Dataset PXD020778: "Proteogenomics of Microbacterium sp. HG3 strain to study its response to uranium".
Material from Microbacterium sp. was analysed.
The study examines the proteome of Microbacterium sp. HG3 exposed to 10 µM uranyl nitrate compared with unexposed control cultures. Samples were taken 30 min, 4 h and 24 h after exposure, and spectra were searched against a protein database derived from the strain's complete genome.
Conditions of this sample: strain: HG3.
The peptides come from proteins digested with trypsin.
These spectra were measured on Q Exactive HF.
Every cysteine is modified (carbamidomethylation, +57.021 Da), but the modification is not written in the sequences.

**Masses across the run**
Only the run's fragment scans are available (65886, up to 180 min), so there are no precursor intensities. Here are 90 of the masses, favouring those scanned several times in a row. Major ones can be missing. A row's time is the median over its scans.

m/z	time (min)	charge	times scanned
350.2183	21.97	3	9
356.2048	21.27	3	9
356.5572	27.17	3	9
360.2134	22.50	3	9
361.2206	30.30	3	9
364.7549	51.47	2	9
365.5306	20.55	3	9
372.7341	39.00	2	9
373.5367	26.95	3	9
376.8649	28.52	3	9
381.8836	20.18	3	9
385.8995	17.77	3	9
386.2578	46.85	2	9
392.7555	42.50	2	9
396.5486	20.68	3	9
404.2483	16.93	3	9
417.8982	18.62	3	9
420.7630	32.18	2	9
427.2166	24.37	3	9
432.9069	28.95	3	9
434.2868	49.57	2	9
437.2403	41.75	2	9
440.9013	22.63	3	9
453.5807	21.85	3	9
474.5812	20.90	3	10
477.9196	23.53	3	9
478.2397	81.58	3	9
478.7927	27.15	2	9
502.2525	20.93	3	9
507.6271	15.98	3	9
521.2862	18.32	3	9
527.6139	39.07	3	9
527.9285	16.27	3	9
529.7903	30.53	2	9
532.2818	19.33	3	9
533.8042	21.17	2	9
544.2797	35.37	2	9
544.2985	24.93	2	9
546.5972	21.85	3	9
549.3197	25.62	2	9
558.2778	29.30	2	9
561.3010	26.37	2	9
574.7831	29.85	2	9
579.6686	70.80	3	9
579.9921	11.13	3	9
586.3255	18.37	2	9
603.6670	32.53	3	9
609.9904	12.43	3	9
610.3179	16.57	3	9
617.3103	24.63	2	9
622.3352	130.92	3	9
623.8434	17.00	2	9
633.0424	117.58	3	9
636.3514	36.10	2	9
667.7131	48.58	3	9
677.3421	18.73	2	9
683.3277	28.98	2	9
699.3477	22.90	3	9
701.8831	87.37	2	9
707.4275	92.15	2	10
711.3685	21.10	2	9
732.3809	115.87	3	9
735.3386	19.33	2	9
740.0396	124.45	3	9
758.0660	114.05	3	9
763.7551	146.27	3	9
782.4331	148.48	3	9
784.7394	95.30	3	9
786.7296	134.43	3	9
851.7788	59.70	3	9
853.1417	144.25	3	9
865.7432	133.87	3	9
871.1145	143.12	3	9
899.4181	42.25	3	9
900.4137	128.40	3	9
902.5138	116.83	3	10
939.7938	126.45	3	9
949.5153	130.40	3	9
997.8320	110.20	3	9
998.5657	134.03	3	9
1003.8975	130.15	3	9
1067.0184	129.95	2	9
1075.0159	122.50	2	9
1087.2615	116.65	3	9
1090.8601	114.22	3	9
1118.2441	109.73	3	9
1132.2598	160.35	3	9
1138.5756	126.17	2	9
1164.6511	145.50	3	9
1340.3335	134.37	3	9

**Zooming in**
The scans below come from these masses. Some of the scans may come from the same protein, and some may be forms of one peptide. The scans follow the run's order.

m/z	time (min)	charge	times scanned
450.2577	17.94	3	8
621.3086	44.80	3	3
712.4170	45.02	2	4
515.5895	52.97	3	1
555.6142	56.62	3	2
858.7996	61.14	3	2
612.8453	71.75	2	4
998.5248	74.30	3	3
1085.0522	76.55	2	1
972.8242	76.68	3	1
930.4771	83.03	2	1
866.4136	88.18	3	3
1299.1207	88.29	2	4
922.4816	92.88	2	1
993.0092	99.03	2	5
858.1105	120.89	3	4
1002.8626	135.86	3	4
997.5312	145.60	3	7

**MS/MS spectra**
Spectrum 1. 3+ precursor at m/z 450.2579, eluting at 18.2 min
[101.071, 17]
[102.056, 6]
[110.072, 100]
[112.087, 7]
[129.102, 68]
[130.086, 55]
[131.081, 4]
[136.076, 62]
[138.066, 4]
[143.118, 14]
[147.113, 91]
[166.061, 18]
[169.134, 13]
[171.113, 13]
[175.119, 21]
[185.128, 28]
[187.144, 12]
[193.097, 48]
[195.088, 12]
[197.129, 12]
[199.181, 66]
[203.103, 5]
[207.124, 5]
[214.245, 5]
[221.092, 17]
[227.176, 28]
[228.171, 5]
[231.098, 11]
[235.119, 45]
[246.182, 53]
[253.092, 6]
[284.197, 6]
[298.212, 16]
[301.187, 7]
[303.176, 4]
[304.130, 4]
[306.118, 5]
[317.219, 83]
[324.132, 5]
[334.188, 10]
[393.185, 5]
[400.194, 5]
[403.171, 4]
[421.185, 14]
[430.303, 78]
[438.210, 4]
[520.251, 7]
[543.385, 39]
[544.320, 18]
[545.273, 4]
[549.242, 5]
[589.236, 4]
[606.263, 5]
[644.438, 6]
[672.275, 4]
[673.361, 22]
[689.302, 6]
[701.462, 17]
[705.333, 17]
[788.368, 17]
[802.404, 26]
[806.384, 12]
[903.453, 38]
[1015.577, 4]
Plausible peptides:
- VPHGEQGTIIAVK | 99%
Source protein: DNA-directed RNA polymerase subunit beta (NMQ05_03935, A0ACD4B8C8, Microbacterium maritypicum)
Fragment assignments:
147.113	y1 +K
246.182	y2 +V
317.219	y3 +A
430.303	y4 +I
543.385	y5 +I
644.438	y6 +T
701.462	y7 +G
1015.577	y10 +GEQ
197.129	b2 +VP
334.188	b3 +H
520.251	b5 +GE
705.333	b7 +QG
806.384	b8 +T
129.102	y1-H2O
130.086	y1-NH3
228.171	y2-H2O
788.368	b8-H2O
169.134	a2
143.118	int. AV-CO
171.113	int. AV
185.128	int. IA
195.088	int. HG
207.124	int. PH-CO
235.119	int. PH
298.212	int. IIA
306.118	int. HGE-H2O
324.132	int. HGE
421.185	int. PHGE
549.242	int. PHGEQ
606.263	int. PHGEQG
101.071	immonium Q
102.056	immonium E
110.072	immonium H
Probable co-eluting peptide: LLGYTEESRPGK (3+, m/z 450.57): b2 227.176, b3 284.197, y3 301.187, y5 544.320, y6 673.361, y7 802.404, y8 903.453

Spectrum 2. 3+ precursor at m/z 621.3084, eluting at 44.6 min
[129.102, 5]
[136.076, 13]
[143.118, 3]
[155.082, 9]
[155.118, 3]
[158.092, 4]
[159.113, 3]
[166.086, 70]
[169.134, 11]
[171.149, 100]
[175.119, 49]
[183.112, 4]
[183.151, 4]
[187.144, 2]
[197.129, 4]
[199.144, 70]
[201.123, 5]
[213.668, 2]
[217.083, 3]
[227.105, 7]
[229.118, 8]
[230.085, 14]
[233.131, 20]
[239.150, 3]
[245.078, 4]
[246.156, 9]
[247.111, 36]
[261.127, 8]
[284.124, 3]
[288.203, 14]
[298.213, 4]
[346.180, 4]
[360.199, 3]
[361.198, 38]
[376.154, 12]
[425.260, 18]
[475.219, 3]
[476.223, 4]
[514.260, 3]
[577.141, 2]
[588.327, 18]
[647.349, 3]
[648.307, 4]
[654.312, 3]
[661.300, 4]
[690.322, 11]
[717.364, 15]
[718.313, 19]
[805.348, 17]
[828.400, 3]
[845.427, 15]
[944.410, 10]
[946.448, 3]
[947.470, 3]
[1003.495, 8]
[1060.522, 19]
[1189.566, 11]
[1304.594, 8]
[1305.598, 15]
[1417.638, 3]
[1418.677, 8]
Plausible peptides:
- VVVM[Oxidation]LDEGGTQEYHLR | 99%
Source protein: DNA-directed RNA polymerase subunit beta (NMQ05_03935, A0ACD4B8C8, Microbacterium maritypicum)
Fragment assignments:
175.119	y1 +R
288.203	y2 +L
425.260	y3 +H
588.327	y4 +Y
717.364	y5 +E
845.427	y6 +Q
1003.495	y8 +GT
1060.522	y9 +G
1189.566	y10 +E
1304.594	y11 +D
199.144	b2 +VV
298.213	b3 +V
158.092	y1-NH3
828.400	y6-NH3
171.149	a2
201.123	int. LD-CO
217.083	int. DE-CO
229.118	int. LD
233.131	int. M[Oxidation]L-CO
245.078	int. DE
247.111	int. VM[Oxidation]
261.127	int. M[Oxidation]L
346.180	int. VVM[Oxidation]
376.154	int. M[Oxidation]LD
475.219	int. VM[Oxidation]LD
136.076	immonium Y
Probable co-eluting peptide: VREEM[Oxidation]GPEIDDVDWR (3+, m/z 621.28): y2 361.198, y3 476.223, b4 514.260, b5 661.300, y5 690.322, y6 805.348, b8 944.410

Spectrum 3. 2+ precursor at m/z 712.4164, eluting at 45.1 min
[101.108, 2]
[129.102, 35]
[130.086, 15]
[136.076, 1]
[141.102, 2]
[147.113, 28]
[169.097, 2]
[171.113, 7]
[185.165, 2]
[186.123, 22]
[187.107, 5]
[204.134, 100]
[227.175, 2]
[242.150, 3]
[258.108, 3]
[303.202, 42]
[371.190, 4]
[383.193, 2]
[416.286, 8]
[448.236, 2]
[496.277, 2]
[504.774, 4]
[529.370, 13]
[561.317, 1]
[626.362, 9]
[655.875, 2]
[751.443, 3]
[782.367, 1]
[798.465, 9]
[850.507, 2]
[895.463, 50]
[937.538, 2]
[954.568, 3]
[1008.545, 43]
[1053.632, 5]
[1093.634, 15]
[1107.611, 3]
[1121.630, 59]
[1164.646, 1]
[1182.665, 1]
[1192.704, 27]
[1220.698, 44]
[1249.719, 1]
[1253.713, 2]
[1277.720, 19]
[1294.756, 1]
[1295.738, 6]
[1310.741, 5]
Plausible peptides:
- IGAEVRPGDILVGK | 99%
Source protein: DNA-directed RNA polymerase subunit beta (NMQ05_03935, A0ACD4B8C8, Microbacterium maritypicum)
Fragment assignments:
147.113	y1 +K
204.134	y2 +G
303.202	y3 +V
416.286	y4 +L
529.370	y5 +I
798.465	y8 +PGD
954.568	y9 +R
1053.632	y10 +V
1253.713	y12 +AE
1310.741	y13 +G
655.875	y13(2+)
171.113	b2 +IG
242.150	b3 +A
371.190	b4 +E
626.362	b6 +VR
895.463	b9 +PGD
448.236	b9(2+)
1008.545	b10 +I
504.774	b10(2+)
1121.630	b11 +L
561.317	b11(2+)
1220.698	b12 +V
1277.720	b13 +G
129.102	y1-H2O
130.086	y1-NH3
186.123	y2-H2O
187.107	y2-NH3
937.538	y9-NH3
1093.634	a11
1192.704	a12
1249.719	a13
227.175	int. IL
258.108	int. GAE
383.193	int. PGDI
496.277	int. PGDIL
101.108	immonium K

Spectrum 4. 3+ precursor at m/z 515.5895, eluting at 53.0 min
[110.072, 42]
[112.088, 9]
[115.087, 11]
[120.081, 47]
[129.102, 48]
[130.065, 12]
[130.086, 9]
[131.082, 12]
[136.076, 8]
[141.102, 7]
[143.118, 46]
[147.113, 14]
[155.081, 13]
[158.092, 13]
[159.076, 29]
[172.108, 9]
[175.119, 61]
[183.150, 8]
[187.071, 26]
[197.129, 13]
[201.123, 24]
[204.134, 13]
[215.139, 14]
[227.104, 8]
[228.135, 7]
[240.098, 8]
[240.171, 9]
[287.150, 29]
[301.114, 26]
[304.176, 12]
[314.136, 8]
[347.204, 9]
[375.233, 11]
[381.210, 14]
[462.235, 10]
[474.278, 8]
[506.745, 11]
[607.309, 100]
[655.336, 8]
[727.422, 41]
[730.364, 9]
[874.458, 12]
Plausible peptides:
- GENIQEPGIPESFK | 90%
Source protein: DNA-directed RNA polymerase subunit beta (NMQ05_03935, A0ACD4B8C8, Microbacterium maritypicum)
Fragment assignments:
147.113	y1 +K
381.210	y3 +SF
607.309	y5 +PE
187.071	b2 +GE
301.114	b3 +N
129.102	y1-H2O
130.086	y1-NH3
159.076	a2
314.136	int. PES
120.081	immonium F

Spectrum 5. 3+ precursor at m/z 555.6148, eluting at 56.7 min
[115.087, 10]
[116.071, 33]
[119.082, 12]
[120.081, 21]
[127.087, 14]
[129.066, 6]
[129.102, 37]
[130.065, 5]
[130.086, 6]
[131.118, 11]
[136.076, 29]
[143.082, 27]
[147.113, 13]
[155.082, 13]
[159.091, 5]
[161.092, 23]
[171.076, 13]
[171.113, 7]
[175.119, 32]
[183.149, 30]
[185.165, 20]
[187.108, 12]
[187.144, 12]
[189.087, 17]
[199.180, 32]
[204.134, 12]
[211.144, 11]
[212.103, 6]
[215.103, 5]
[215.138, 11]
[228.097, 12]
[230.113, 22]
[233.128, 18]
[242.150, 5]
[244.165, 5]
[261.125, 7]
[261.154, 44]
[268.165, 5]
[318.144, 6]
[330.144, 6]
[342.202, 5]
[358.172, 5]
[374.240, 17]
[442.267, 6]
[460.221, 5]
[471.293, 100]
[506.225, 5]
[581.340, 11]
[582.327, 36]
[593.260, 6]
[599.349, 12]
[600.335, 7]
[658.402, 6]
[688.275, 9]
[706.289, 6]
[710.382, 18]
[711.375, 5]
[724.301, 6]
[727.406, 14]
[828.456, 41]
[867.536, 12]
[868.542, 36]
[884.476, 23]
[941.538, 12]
Plausible peptides:
- STGPYSMITQQPLGGK | 99%
Source protein: DNA-directed RNA polymerase subunit beta (NMQ05_03935, A0ACD4B8C8, Microbacterium maritypicum)
Fragment assignments:
147.113	y1 +K
204.134	y2 +G
261.154	y3 +G
374.240	y4 +L
471.293	y5 +P
599.349	y6 +Q
727.406	y7 +Q
828.456	y8 +T
941.538	y9 +I
189.087	b2 +ST
506.225	b5 +GPY
593.260	b6 +S
724.301	b7 +M
129.102	y1-H2O
130.086	y1-NH3
187.108	y2-NH3
582.327	y6-NH3
171.076	b2-H2O
228.097	b3-H2O
706.289	b7-H2O
161.092	a2
127.087	int. GP-CO
155.082	int. GP
171.113	int. LG
183.149	int. PL-CO
187.144	int. IT-CO
211.144	int. PL
212.103	int. TQ-H2O
215.138	int. IT
230.113	int. TQ
233.128	int. PY-CO
261.125	int. PY
268.165	int. PLG
318.144	int. GPY
358.172	int. TQQ
136.076	immonium Y

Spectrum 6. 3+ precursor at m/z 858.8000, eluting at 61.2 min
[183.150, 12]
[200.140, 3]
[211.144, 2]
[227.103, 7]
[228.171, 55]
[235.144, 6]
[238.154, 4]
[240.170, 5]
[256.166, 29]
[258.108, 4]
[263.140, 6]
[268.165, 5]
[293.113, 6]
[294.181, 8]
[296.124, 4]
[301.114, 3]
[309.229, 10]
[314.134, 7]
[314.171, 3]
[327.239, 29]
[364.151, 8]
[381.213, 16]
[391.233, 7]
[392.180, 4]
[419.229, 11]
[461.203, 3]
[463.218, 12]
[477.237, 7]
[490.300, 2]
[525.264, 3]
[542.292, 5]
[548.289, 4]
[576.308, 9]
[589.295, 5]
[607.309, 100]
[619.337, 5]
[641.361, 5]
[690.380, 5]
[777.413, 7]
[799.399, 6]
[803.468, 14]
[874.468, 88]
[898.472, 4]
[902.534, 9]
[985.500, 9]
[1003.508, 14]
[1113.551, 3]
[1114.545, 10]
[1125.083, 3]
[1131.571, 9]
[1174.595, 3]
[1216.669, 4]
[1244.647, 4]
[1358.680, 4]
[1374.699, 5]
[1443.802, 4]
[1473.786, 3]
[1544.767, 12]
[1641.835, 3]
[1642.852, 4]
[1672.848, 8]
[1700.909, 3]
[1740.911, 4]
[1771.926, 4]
Plausible peptides:
- VKVYEAIVKGENIQEPGIPESFK | 99%
Source protein: DNA-directed RNA polymerase subunit beta (NMQ05_03935, A0ACD4B8C8, Microbacterium maritypicum)
Fragment assignments:
294.181	y2 +FK
381.213	y3 +S
607.309	y5 +PE
777.413	y7 +GI
874.468	y8 +P
1003.508	y9 +E
1131.571	y10 +Q
1244.647	y11 +I
1358.680	y12 +N
1544.767	y14 +GE
1672.848	y15 +K
1771.926	y16 +V
228.171	b2 +VK
327.239	b3 +V
490.300	b4 +Y
619.337	b5 +E
690.380	b6 +A
803.468	b7 +I
902.534	b8 +V
1443.802	b13
1700.909	b15 +QE
589.295	y5-H2O
985.500	y9-H2O
1113.551	y10-H2O
1114.545	y10-NH3
211.144	b2-NH3
309.229	b3-H2O
227.103	int. EP
235.144	int. VY-CO
258.108	int. QE
263.140	int. VY
268.165	int. PGI
293.113	int. YE
296.124	int. PES-H2O
301.114	int. GEN
314.134	int. PES
314.171	int. EAI
364.151	int. YEA
391.233	int. KVY
392.180	int. VYE
461.203	int. PESF
463.218	int. VYEA
477.237	int. YEAI

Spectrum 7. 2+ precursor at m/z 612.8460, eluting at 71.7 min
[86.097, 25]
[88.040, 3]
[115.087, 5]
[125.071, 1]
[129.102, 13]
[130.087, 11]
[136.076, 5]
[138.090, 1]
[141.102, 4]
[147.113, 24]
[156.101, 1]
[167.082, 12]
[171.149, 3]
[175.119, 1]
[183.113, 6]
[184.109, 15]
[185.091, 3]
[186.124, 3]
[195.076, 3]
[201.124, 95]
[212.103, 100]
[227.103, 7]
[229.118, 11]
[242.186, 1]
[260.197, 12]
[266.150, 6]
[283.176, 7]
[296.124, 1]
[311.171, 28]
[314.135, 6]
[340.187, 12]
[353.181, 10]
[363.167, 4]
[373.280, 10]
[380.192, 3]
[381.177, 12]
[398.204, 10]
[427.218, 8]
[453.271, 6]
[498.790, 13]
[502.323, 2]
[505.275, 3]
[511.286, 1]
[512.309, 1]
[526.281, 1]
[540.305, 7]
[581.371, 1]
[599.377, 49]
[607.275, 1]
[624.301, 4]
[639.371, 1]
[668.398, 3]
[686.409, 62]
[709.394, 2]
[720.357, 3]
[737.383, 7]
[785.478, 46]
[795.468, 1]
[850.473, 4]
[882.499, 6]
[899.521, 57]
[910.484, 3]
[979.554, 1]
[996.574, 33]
Plausible peptides:
- DLPNVSPELLK | 99%
Source protein: DNA-directed RNA polymerase subunit beta (NMQ05_03935, A0ACD4B8C8, Microbacterium maritypicum)
Fragment assignments:
147.113	y1 +K
260.197	y2 +L
373.280	y3 +L
502.323	y4 +E
599.377	y5 +P
686.409	y6 +S
785.478	y7 +V
899.521	y8 +N
996.574	y9 +P
498.790	y9(2+)
229.118	b2 +DL
129.102	y1-H2O
130.087	y1-NH3
242.186	y2-H2O
581.371	y5-H2O
668.398	y6-H2O
882.499	y8-NH3
979.554	y9-NH3
88.040	a1
201.124	a2
167.082	int. SP-H2O
184.109	int. PN-CO
185.091	int. SP
212.103	int. PN
227.103	int. PE
296.124	int. SPE-H2O
311.171	int. PNV
314.135	int. SPE
340.187	int. PEL
398.204	int. PNVS
427.218	int. SPEL
453.271	int. PELL
624.301	int. PNVSPE
86.097	immonium L/I

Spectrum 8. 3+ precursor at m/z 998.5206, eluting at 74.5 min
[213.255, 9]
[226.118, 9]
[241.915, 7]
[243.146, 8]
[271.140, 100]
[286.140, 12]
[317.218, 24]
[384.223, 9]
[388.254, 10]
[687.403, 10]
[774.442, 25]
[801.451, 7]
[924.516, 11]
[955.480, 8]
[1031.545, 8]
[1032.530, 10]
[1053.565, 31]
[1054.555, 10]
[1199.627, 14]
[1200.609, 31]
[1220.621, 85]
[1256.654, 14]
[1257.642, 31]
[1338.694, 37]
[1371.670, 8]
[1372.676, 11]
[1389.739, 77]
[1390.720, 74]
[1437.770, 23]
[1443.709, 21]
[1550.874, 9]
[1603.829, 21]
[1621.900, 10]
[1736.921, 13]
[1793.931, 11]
Plausible peptides:
- VVVNAGERVEVGEVIADGPATEN[Deamidated]GELALGK | 40%
- VVVNAGERVEVGEVIADGPATENGELALGK isolated at M+1 | 10%
- none of these | 50%
Source protein: DNA-directed RNA polymerase subunit beta (NMQ05_03935, A0ACD4B8C8, Microbacterium maritypicum), if the peptide is right
Fragment assignments, taking the likeliest candidate:
317.218	y3 +LGK
388.254	y4 +A
687.403	y7 +GEL
1032.530	y10 +TEN[Deamidated]
1200.609	y12 +PA
1257.642	y13 +G
1372.676	y14 +D
1443.709	y15 +A
924.516	b9
1053.565	b10 +E
1338.694	b13 +VGE
1437.770	b14 +V
1550.874	b15 +I
1621.900	b16 +A
1736.921	b17 +D
1793.931	b18 +G
226.118	int. GPA
286.140	int. EVG
384.223	int. VVNA

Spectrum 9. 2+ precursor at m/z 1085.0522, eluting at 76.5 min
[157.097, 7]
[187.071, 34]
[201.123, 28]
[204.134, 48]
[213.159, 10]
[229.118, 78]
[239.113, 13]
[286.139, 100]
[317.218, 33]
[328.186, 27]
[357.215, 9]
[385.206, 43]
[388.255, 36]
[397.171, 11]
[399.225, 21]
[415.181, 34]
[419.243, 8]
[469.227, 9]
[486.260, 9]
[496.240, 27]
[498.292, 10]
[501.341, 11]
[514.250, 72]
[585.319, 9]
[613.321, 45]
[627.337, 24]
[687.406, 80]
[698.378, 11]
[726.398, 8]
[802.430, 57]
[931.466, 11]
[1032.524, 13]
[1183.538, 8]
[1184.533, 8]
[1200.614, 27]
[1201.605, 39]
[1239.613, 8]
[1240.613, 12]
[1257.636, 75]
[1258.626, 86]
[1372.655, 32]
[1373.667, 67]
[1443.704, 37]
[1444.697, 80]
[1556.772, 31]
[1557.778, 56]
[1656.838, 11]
Plausible peptides:
- VEVGEVIADGPATEN[Deamidated]GELALGK | 99%
Source protein: DNA-directed RNA polymerase subunit beta (NMQ05_03935, A0ACD4B8C8, Microbacterium maritypicum)
Fragment assignments:
204.134	y2 +GK
317.218	y3 +L
388.255	y4 +A
501.341	y5 +L
687.406	y7 +GE
802.430	y8 +N[Deamidated]
931.466	y9 +E
1032.524	y10 +T
1200.614	y12 +PA
1257.636	y13 +G
1372.655	y14 +D
1443.704	y15 +A
1556.772	y16 +I
229.118	b2 +VE
328.186	b3 +V
385.206	b4 +G
514.250	b5 +E
613.321	b6 +V
726.398	b7 +I
1239.613	y13-H2O
1240.613	y13-NH3
496.240	b5-H2O
201.123	a2
357.215	a4
157.097	int. VG
187.071	int. GE
213.159	int. VI
286.139	int. EVG
399.225	int. GEVI
415.181	int. EVGE
1557.778	y16 M+1

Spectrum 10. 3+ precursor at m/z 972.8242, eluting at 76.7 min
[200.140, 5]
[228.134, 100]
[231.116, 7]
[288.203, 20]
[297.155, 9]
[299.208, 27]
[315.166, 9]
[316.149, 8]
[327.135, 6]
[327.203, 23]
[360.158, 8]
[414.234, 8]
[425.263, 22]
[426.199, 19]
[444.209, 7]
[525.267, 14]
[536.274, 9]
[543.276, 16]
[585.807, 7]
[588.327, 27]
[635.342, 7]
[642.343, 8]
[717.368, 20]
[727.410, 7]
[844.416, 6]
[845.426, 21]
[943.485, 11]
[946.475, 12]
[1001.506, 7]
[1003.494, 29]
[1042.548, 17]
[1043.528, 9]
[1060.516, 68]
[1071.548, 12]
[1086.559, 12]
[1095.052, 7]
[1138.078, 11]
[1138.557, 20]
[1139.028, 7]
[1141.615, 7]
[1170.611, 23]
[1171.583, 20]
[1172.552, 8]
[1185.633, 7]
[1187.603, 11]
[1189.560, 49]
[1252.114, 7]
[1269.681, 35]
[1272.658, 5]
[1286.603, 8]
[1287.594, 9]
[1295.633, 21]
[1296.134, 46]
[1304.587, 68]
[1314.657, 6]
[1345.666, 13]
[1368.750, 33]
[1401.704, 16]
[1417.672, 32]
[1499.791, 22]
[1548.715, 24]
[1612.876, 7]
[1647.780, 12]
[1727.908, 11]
Relative to scan 2, the neutral mass is about 1054.55 Da heavier. Recurring here: scan 2's y3, y4, y5, y6, y8, y9, y10 and y11.
Plausible peptides:
- AGVVSEVSADRVVVMLDEGGTQEYHLR | 99%
Source protein: DNA-directed RNA polymerase subunit beta (NMQ05_03935, A0ACD4B8C8, Microbacterium maritypicum)
Fragment assignments:
288.203	y2 +LR
425.263	y3 +H
588.327	y4 +Y
717.368	y5 +E
845.426	y6 +Q
946.475	y7 +T
1003.494	y8 +G
1060.516	y9 +G
1189.560	y10 +E
1304.587	y11 +D
1417.672	y12 +L
1548.715	y13 +M
1647.780	y14 +V
1001.506	y17(2+) +RVV
1187.603	y21(2+)
1252.114	y22(2+) +E
1295.633	y23(2+) +S
228.134	b3 +AGV
327.203	b4 +V
414.234	b5 +S
543.276	b6 +E
642.343	b7 +V
1071.548	b11
536.274	b11(2+)
1170.611	b12 +V
585.807	b12(2+)
1269.681	b13 +V
635.342	b13(2+)
1368.750	b14 +V
1499.791	b15 +M
1612.876	b16 +L
1727.908	b17 +D
525.267	b6-H2O
200.140	a3
299.208	a4
231.116	int. VM
316.149	int. VSE
360.158	int. MLD
1296.134	y23(2+) M+1

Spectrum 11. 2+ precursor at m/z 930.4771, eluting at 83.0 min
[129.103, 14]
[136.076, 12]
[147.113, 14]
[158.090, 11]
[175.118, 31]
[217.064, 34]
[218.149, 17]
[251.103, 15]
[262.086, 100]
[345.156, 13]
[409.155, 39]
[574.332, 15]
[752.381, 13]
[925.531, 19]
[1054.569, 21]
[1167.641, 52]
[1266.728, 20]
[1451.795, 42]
Plausible peptides:
- M[Oxidation]NFGQVLETHLGWIAK | 99%
Source protein: DNA-directed RNA polymerase subunit beta (NMQ05_03935, A0ACD4B8C8, Microbacterium maritypicum)
Fragment assignments:
147.113	y1 +K
218.149	y2 +A
574.332	y5 +GWI
925.531	y8 +THL
1054.569	y9 +E
1167.641	y10 +L
1266.728	y11 +V
1451.795	y13 +GQ
262.086	b2 +M[Oxidation]N
409.155	b3 +F
129.103	y1-H2O
345.156	b3-CH4SO

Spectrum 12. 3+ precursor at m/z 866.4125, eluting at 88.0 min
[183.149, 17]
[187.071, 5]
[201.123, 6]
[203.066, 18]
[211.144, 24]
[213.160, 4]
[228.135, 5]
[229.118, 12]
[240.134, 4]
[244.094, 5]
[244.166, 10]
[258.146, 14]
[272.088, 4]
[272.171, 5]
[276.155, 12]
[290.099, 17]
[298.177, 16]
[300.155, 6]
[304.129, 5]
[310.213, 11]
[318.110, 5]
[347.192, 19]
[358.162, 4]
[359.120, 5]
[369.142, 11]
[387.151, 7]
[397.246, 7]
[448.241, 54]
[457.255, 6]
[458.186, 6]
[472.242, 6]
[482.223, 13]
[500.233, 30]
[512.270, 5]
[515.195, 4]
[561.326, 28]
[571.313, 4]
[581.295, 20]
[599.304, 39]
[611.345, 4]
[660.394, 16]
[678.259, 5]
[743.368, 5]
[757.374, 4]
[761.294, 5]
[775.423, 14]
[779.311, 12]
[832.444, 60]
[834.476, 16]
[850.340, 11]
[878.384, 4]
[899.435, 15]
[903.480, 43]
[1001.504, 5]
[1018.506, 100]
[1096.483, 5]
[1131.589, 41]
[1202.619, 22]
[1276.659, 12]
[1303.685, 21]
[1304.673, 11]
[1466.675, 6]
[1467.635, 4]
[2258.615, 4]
Plausible peptides:
- SDSPLVGTGMEGYTAIDAGDVITAEK | 50%
- SDSPLVGTGMEGYTAIDAGDVLTAEK | 50%
Source protein: DNA-directed RNA polymerase subunit beta (NMQ05_03935, A0ACD4B8C8, Microbacterium maritypicum)
Fragment assignments, taking the likeliest candidate:
276.155	y2 +EK
347.192	y3 +A
448.241	y4 +T
561.326	y5 +I
660.394	y6 +V
775.423	y7 +D
832.444	y8 +G
903.480	y9 +A
1018.506	y10 +D
1131.589	y11 +I
1202.619	y12 +A
1303.685	y13 +T
203.066	b2 +SD
290.099	b3 +S
387.151	b4 +P
500.233	b5 +L
599.304	b6 +V
757.374	b8 +GT
258.146	y2-H2O
272.088	b3-H2O
369.142	b4-H2O
482.223	b5-H2O
581.295	b6-H2O
472.242	a5
571.313	a6
183.149	int. PL-CO
187.071	int. EG
201.123	int. ID-CO
211.144	int. PL
213.160	int. LV
229.118	int. ID
244.094	int. DAG
298.177	int. SPL
300.155	int. AID
310.213	int. PLV
318.110	int. GME
359.120	int. DAGD
397.246	int. SPLV

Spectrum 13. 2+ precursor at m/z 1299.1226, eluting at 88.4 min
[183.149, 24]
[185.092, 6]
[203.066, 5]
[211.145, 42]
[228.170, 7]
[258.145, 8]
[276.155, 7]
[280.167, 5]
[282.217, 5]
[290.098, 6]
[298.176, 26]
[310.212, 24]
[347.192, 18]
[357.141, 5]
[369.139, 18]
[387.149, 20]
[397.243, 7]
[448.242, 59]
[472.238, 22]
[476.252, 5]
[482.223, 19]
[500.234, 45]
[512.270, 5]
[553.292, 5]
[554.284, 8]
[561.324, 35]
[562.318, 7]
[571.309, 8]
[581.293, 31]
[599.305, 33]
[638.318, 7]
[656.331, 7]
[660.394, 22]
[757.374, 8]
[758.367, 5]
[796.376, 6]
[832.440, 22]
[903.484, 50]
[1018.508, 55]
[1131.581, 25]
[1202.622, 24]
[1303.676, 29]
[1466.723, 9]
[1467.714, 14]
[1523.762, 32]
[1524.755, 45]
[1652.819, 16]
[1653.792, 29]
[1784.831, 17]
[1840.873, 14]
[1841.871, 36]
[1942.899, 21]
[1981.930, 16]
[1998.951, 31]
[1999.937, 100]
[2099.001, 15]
Plausible peptides:
- SDSPLVGTGMEGYTAIDAGDVITAEK | 50%
- SDSPLVGTGMEGYTAIDAGDVLTAEK | 50%
Source protein: DNA-directed RNA polymerase subunit beta (NMQ05_03935, A0ACD4B8C8, Microbacterium maritypicum)
Fragment assignments, taking the likeliest candidate:
276.155	y2 +EK
347.192	y3 +A
448.242	y4 +T
561.324	y5 +I
660.394	y6 +V
832.440	y8 +GD
903.484	y9 +A
1018.508	y10 +D
1131.581	y11 +I
1202.622	y12 +A
1303.676	y13 +T
1466.723	y14 +Y
1523.762	y15 +G
1652.819	y16 +E
1840.873	y18 +GM
1998.951	y20 +GT
203.066	b2 +SD
290.098	b3 +S
387.149	b4 +P
500.234	b5 +L
599.305	b6 +V
656.331	b7 +G
757.374	b8 +T
258.145	y2-H2O
1981.930	y20-NH3
369.139	b4-H2O
482.223	b5-H2O
581.293	b6-H2O
638.318	b7-H2O
796.376	b9-H2O
472.238	a5
571.309	a6
183.149	int. PL-CO
185.092	int. SP
211.145	int. PL
280.167	int. SPL-H2O
298.176	int. SPL
310.212	int. PLV
397.243	int. SPLV
1467.714	y14 M+1
1524.755	y15 M+1

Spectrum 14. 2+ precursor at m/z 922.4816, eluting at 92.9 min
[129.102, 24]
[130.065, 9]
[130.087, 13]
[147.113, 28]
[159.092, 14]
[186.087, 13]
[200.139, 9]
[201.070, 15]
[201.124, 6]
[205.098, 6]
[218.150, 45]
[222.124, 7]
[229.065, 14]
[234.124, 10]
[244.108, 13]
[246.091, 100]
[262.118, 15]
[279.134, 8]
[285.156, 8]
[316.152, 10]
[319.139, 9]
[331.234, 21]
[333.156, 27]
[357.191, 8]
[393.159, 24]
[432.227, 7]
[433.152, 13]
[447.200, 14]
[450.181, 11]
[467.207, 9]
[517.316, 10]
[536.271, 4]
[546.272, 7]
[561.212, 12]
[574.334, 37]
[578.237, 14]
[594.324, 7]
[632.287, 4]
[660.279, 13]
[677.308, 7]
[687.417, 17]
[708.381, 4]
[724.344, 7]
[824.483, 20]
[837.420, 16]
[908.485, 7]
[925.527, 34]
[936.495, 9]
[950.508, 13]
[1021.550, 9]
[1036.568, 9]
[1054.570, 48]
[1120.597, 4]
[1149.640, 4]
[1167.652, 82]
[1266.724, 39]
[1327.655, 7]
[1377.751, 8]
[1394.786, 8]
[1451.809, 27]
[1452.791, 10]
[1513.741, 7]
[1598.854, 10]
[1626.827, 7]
Relative to scan 11, this peptide measures about 15.99 Da lighter. Shared peaks include that scan's y1, y2, y5, y8, y9, y10, y11 and y13. Shifted by that mass: scan 11's b2 to 246.091, b3 to 393.159.
Plausible peptides:
- MNFGQVLETHLGWIAK | 99%
Source protein: DNA-directed RNA polymerase subunit beta (NMQ05_03935, A0ACD4B8C8, Microbacterium maritypicum)
Fragment assignments:
147.113	y1 +K
218.150	y2 +A
331.234	y3 +I
517.316	y4 +W
574.334	y5 +G
687.417	y6 +L
824.483	y7 +H
925.527	y8 +T
1054.570	y9 +E
1167.652	y10 +L
1266.724	y11 +V
1394.786	y12 +Q
1451.809	y13 +G
1598.854	y14 +F
246.091	b2 +MN
393.159	b3 +F
450.181	b4 +G
578.237	b5 +Q
677.308	b6 +V
1327.655	b12
1513.741	b13 +W
1626.827	b14 +I
129.102	y1-H2O
130.087	y1-NH3
200.139	y2-H2O
201.124	y2-NH3
1036.568	y9-H2O
1149.640	y10-H2O
1377.751	y12-NH3
229.065	b2-NH3
433.152	b4-NH3
561.212	b5-NH3
660.279	b6-NH3
186.087	int. GQ
205.098	int. FG
234.124	int. NF-CO
244.108	int. GW
262.118	int. NF
285.156	int. GQV
319.139	int. NFG
333.156	int. FGQ
357.191	int. LGW
432.227	int. FGQV
447.200	int. NFGQ
159.092	immonium W

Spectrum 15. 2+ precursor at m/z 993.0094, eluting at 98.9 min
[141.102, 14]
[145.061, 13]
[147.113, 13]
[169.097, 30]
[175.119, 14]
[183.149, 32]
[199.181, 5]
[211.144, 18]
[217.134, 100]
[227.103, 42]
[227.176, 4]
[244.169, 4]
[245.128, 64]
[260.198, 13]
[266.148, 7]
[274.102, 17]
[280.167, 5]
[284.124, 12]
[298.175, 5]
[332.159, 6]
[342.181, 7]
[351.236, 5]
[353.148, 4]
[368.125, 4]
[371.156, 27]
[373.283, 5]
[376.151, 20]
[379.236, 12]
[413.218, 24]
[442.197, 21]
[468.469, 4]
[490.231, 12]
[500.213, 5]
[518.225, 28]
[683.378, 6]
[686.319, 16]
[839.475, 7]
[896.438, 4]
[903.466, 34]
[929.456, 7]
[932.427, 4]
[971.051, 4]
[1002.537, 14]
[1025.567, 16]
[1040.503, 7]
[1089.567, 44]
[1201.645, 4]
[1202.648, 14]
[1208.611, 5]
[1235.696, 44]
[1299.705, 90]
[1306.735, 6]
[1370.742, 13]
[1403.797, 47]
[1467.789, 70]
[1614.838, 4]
Plausible peptides:
- SGEPFPAPISVGYM[Oxidation]YILK | 99%
Source protein: DNA-directed RNA polymerase subunit beta (NMQ05_03935, A0ACD4B8C8, Microbacterium maritypicum)
Fragment assignments:
147.113	y1 +K
260.198	y2 +L
373.283	y3 +I
683.378	y5 +M[Oxidation]Y
903.466	y7 +GY
1002.537	y8 +V
1089.567	y9 +S
1202.648	y10 +I
1299.705	y11 +P
1370.742	y12 +A
1467.789	y13 +P
1614.838	y14 +F
145.061	b2 +SG
274.102	b3 +E
371.156	b4 +P
518.225	b5 +F
686.319	b7 +PA
896.438	b9 +PI
1025.567	y9-CH4SO
1235.696	y11-CH4SO
1306.735	y12-CH4SO
1403.797	y13-CH4SO
353.148	b4-H2O
500.213	b5-H2O
490.231	a5
141.102	int. PA-CO
169.097	int. PA
183.149	int. PI-CO
199.181	int. IL-CO
211.144	int. PI
217.134	int. PF-CO
227.103	int. EP
227.176	int. IL
245.128	int. PF
266.148	int. PAP
280.167	int. PIS-H2O
284.124	int. GEP
298.175	int. PIS
342.181	int. PFP
368.125	int. GYM[Oxidation]
379.236	int. PAPI
413.218	int. PFPA

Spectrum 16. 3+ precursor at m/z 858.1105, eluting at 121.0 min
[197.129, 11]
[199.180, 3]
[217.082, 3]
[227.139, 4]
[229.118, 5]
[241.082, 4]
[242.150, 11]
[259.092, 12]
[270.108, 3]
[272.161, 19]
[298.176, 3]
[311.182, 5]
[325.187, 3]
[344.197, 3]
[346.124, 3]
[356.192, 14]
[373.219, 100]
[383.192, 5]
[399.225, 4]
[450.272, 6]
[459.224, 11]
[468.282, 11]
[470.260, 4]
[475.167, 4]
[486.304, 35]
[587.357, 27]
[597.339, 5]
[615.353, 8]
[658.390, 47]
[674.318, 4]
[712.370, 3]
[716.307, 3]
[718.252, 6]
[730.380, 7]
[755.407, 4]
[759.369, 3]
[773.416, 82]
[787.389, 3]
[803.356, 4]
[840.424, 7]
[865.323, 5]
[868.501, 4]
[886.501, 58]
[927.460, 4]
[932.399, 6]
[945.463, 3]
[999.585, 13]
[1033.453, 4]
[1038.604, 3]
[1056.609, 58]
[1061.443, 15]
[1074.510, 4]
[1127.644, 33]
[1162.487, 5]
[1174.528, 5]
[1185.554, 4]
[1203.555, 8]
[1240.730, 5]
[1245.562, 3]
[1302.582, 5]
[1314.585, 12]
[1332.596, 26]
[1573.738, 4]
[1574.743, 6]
Plausible peptides:
- VATPVFDGASEEEIAGLLDATIPTR | 99%
Source protein: DNA-directed RNA polymerase subunit beta (NMQ05_03935, A0ACD4B8C8, Microbacterium maritypicum)
Fragment assignments:
373.219	y3 +PTR
486.304	y4 +I
587.357	y5 +T
658.390	y6 +A
773.416	y7 +D
886.501	y8 +L
999.585	y9 +L
1056.609	y10 +G
1127.644	y11 +A
1240.730	y12 +I
272.161	b3 +VAT
468.282	b5 +PV
615.353	b6 +F
730.380	b7 +D
945.463	b10 +GAS
1074.510	b11 +E
1203.555	b12 +E
1332.596	b13 +E
1573.738	b16 +IAG
356.192	y3-NH3
755.407	y7-H2O
1038.604	y10-H2O
450.272	b5-H2O
597.339	b6-H2O
712.370	b7-H2O
840.424	b9-H2O
927.460	b10-H2O
1185.554	b12-H2O
1314.585	b13-H2O
197.129	int. PV
217.082	int. SE
229.118	int. LD
241.082	int. EE-H2O
242.150	int. IAG
259.092	int. EE
298.176	int. TPV
344.197	int. PVF
346.124	int. SEE
399.225	int. GLLD
459.224	int. PVFD
475.167	int. SEEE
1574.743	b16 M+1

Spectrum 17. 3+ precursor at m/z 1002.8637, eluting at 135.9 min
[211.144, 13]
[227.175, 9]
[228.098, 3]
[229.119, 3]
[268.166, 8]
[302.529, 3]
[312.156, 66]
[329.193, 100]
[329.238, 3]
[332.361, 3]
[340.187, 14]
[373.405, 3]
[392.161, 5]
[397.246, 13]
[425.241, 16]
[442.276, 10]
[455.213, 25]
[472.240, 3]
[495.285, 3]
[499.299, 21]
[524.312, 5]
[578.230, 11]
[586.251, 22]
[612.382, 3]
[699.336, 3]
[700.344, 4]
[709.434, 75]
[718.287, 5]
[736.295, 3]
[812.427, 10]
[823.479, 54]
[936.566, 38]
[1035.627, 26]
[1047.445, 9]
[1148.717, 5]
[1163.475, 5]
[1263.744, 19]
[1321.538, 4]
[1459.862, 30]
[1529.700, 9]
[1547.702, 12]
Plausible peptides:
- ILPIEDMPFM[Oxidation]ADGTPVDIVLNPLGIPGR | 85%
- ILPIEDM[Oxidation]PFMADGTPVDIVLNPLGIPGR | 5%
Source protein: DNA-directed RNA polymerase subunit beta (NMQ05_03935, A0ACD4B8C8, Microbacterium maritypicum)
Fragment assignments, taking the likeliest candidate:
329.193	y3 +PGR
442.276	y4 +I
499.299	y5 +G
612.382	y6 +L
709.434	y7 +P
823.479	y8 +N
936.566	y9 +L
1035.627	y10 +V
1148.717	y11 +I
1263.744	y12 +D
1459.862	y14 +PV
227.175	b2 +IL
812.427	b7
1547.702	b14
1529.700	b14-H2O
211.144	int. LP
229.119	int. DI
268.166	int. PLG
312.156	int. PVD
340.187	int. PIE
392.161	int. PFM[Oxidation]
425.241	int. PVDI
455.213	int. PIED
578.230	int. PFM[Oxidation]AD
586.251	int. PIEDM

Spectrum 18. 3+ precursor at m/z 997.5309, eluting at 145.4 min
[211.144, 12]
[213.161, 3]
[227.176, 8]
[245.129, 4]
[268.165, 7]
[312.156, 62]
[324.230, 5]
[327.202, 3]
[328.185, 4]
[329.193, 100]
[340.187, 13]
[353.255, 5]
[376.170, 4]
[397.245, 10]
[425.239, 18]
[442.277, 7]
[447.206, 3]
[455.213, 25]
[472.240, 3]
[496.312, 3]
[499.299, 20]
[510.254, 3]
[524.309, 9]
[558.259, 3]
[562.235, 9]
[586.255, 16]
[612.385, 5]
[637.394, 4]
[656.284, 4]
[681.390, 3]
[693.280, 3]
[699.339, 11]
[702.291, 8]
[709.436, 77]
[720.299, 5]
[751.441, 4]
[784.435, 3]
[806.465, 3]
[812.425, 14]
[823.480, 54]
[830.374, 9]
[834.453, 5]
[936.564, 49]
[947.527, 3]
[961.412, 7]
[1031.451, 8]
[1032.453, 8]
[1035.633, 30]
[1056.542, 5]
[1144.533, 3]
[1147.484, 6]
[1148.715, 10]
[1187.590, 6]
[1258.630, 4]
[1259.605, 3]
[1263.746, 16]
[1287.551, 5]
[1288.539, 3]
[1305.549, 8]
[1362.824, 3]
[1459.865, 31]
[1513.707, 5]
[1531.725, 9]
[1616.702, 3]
Against scan 17, the neutral mass is about 16.00 Da lighter. Shared peaks include that scan's y6, y7, y8, y9, y10, y11, y12 and y14. Shifted by that mass: that scan's b14 to 1531.725.
Plausible peptides:
- ILPIEDMPFMADGTPVDIVLNPLGIPGR | 99%
Source protein: DNA-directed RNA polymerase subunit beta (NMQ05_03935, A0ACD4B8C8, Microbacterium maritypicum)
Fragment assignments:
329.193	y3 +PGR
442.277	y4 +I
499.299	y5 +G
612.385	y6 +L
709.436	y7 +P
823.480	y8 +N
936.564	y9 +L
1035.633	y10 +V
1148.715	y11 +I
1263.746	y12 +D
1362.824	y13 +V
1459.865	y14 +P
227.176	b2 +IL
324.230	b3 +P
681.390	b6 +IED
812.425	b7 +M
1056.542	b9 +PF
1187.590	b10 +M
1258.630	b11 +A
1531.725	b14 +DGT
806.465	y8-NH3
1513.707	b14-H2O
784.435	a7
211.144	int. LP
213.161	int. IV
245.129	int. PF
268.165	int. PLG
312.156	int. PVD
327.202	int. VLN
328.185	int. VDI
340.187	int. PIE
376.170	int. MPF
425.239	int. PVDI
447.206	int. PFMA
455.213	int. PIED
524.309	int. PVDIV
562.235	int. PFMAD
586.255	int. PIEDM
637.394	int. PVDIVL

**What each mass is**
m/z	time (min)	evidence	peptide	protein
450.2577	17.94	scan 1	VPHGEQGTIIAVK	DNA-directed RNA polymerase subunit beta (A0ACD4B8C8)
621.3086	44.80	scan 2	VVVM[Oxidation]LDEGGTQEYHLR	DNA-directed RNA polymerase subunit beta (A0ACD4B8C8)
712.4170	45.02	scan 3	IGAEVRPGDILVGK	DNA-directed RNA polymerase subunit beta (A0ACD4B8C8)
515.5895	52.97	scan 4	GENIQEPGIPESFK	DNA-directed RNA polymerase subunit beta (A0ACD4B8C8)
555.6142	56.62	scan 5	STGPYSMITQQPLGGK	DNA-directed RNA polymerase subunit beta (A0ACD4B8C8)
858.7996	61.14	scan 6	VKVYEAIVKGENIQEPGIPESFK	DNA-directed RNA polymerase subunit beta (A0ACD4B8C8)
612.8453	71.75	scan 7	DLPNVSPELLK	DNA-directed RNA polymerase subunit beta (A0ACD4B8C8)
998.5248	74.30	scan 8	VVVNAGERVEVGEVIADGPATEN[Deamidated]GELALGK (only a guess)	DNA-directed RNA polymerase subunit beta (A0ACD4B8C8), if the peptide is right
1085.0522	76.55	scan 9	VEVGEVIADGPATEN[Deamidated]GELALGK	DNA-directed RNA polymerase subunit beta (A0ACD4B8C8)
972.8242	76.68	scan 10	AGVVSEVSADRVVVMLDEGGTQEYHLR	DNA-directed RNA polymerase subunit beta (A0ACD4B8C8)
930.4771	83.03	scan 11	M[Oxidation]NFGQVLETHLGWIAK	DNA-directed RNA polymerase subunit beta (A0ACD4B8C8)
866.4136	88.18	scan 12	SDSPLVGTGMEGYTAIDAGDVITAEK (I or L uncertain)	DNA-directed RNA polymerase subunit beta (A0ACD4B8C8)
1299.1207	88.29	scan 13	SDSPLVGTGMEGYTAIDAGDVITAEK (I or L uncertain)	DNA-directed RNA polymerase subunit beta (A0ACD4B8C8)
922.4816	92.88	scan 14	MNFGQVLETHLGWIAK	DNA-directed RNA polymerase subunit beta (A0ACD4B8C8)
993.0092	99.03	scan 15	SGEPFPAPISVGYM[Oxidation]YILK	DNA-directed RNA polymerase subunit beta (A0ACD4B8C8)
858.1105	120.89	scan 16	VATPVFDGASEEEIAGLLDATIPTR	DNA-directed RNA polymerase subunit beta (A0ACD4B8C8)
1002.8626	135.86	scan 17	ILPIEDMPFM[Oxidation]ADGTPVDIVLNPLGIPGR (site uncertain)	DNA-directed RNA polymerase subunit beta (A0ACD4B8C8)
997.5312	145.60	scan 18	ILPIEDMPFMADGTPVDIVLNPLGIPGR	DNA-directed RNA polymerase subunit beta (A0ACD4B8C8)

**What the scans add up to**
- Scans 1, 2, 3, 4, 5, 6, 7, 9, 10, 11, 12, 13, 14, 15, 16, 17 and 18: 14 peptides of DNA-directed RNA polymerase subunit beta (NMQ05_03935, A0ACD4B8C8, Microbacterium maritypicum). These scans cover residues 613-665, 688-709, 764-774, 784-797, 831-843, 891-934, 962-986, 1005-1022, 1035-1050 and 1090-1112 of its 1167 residues. Scan 8 may belong here too.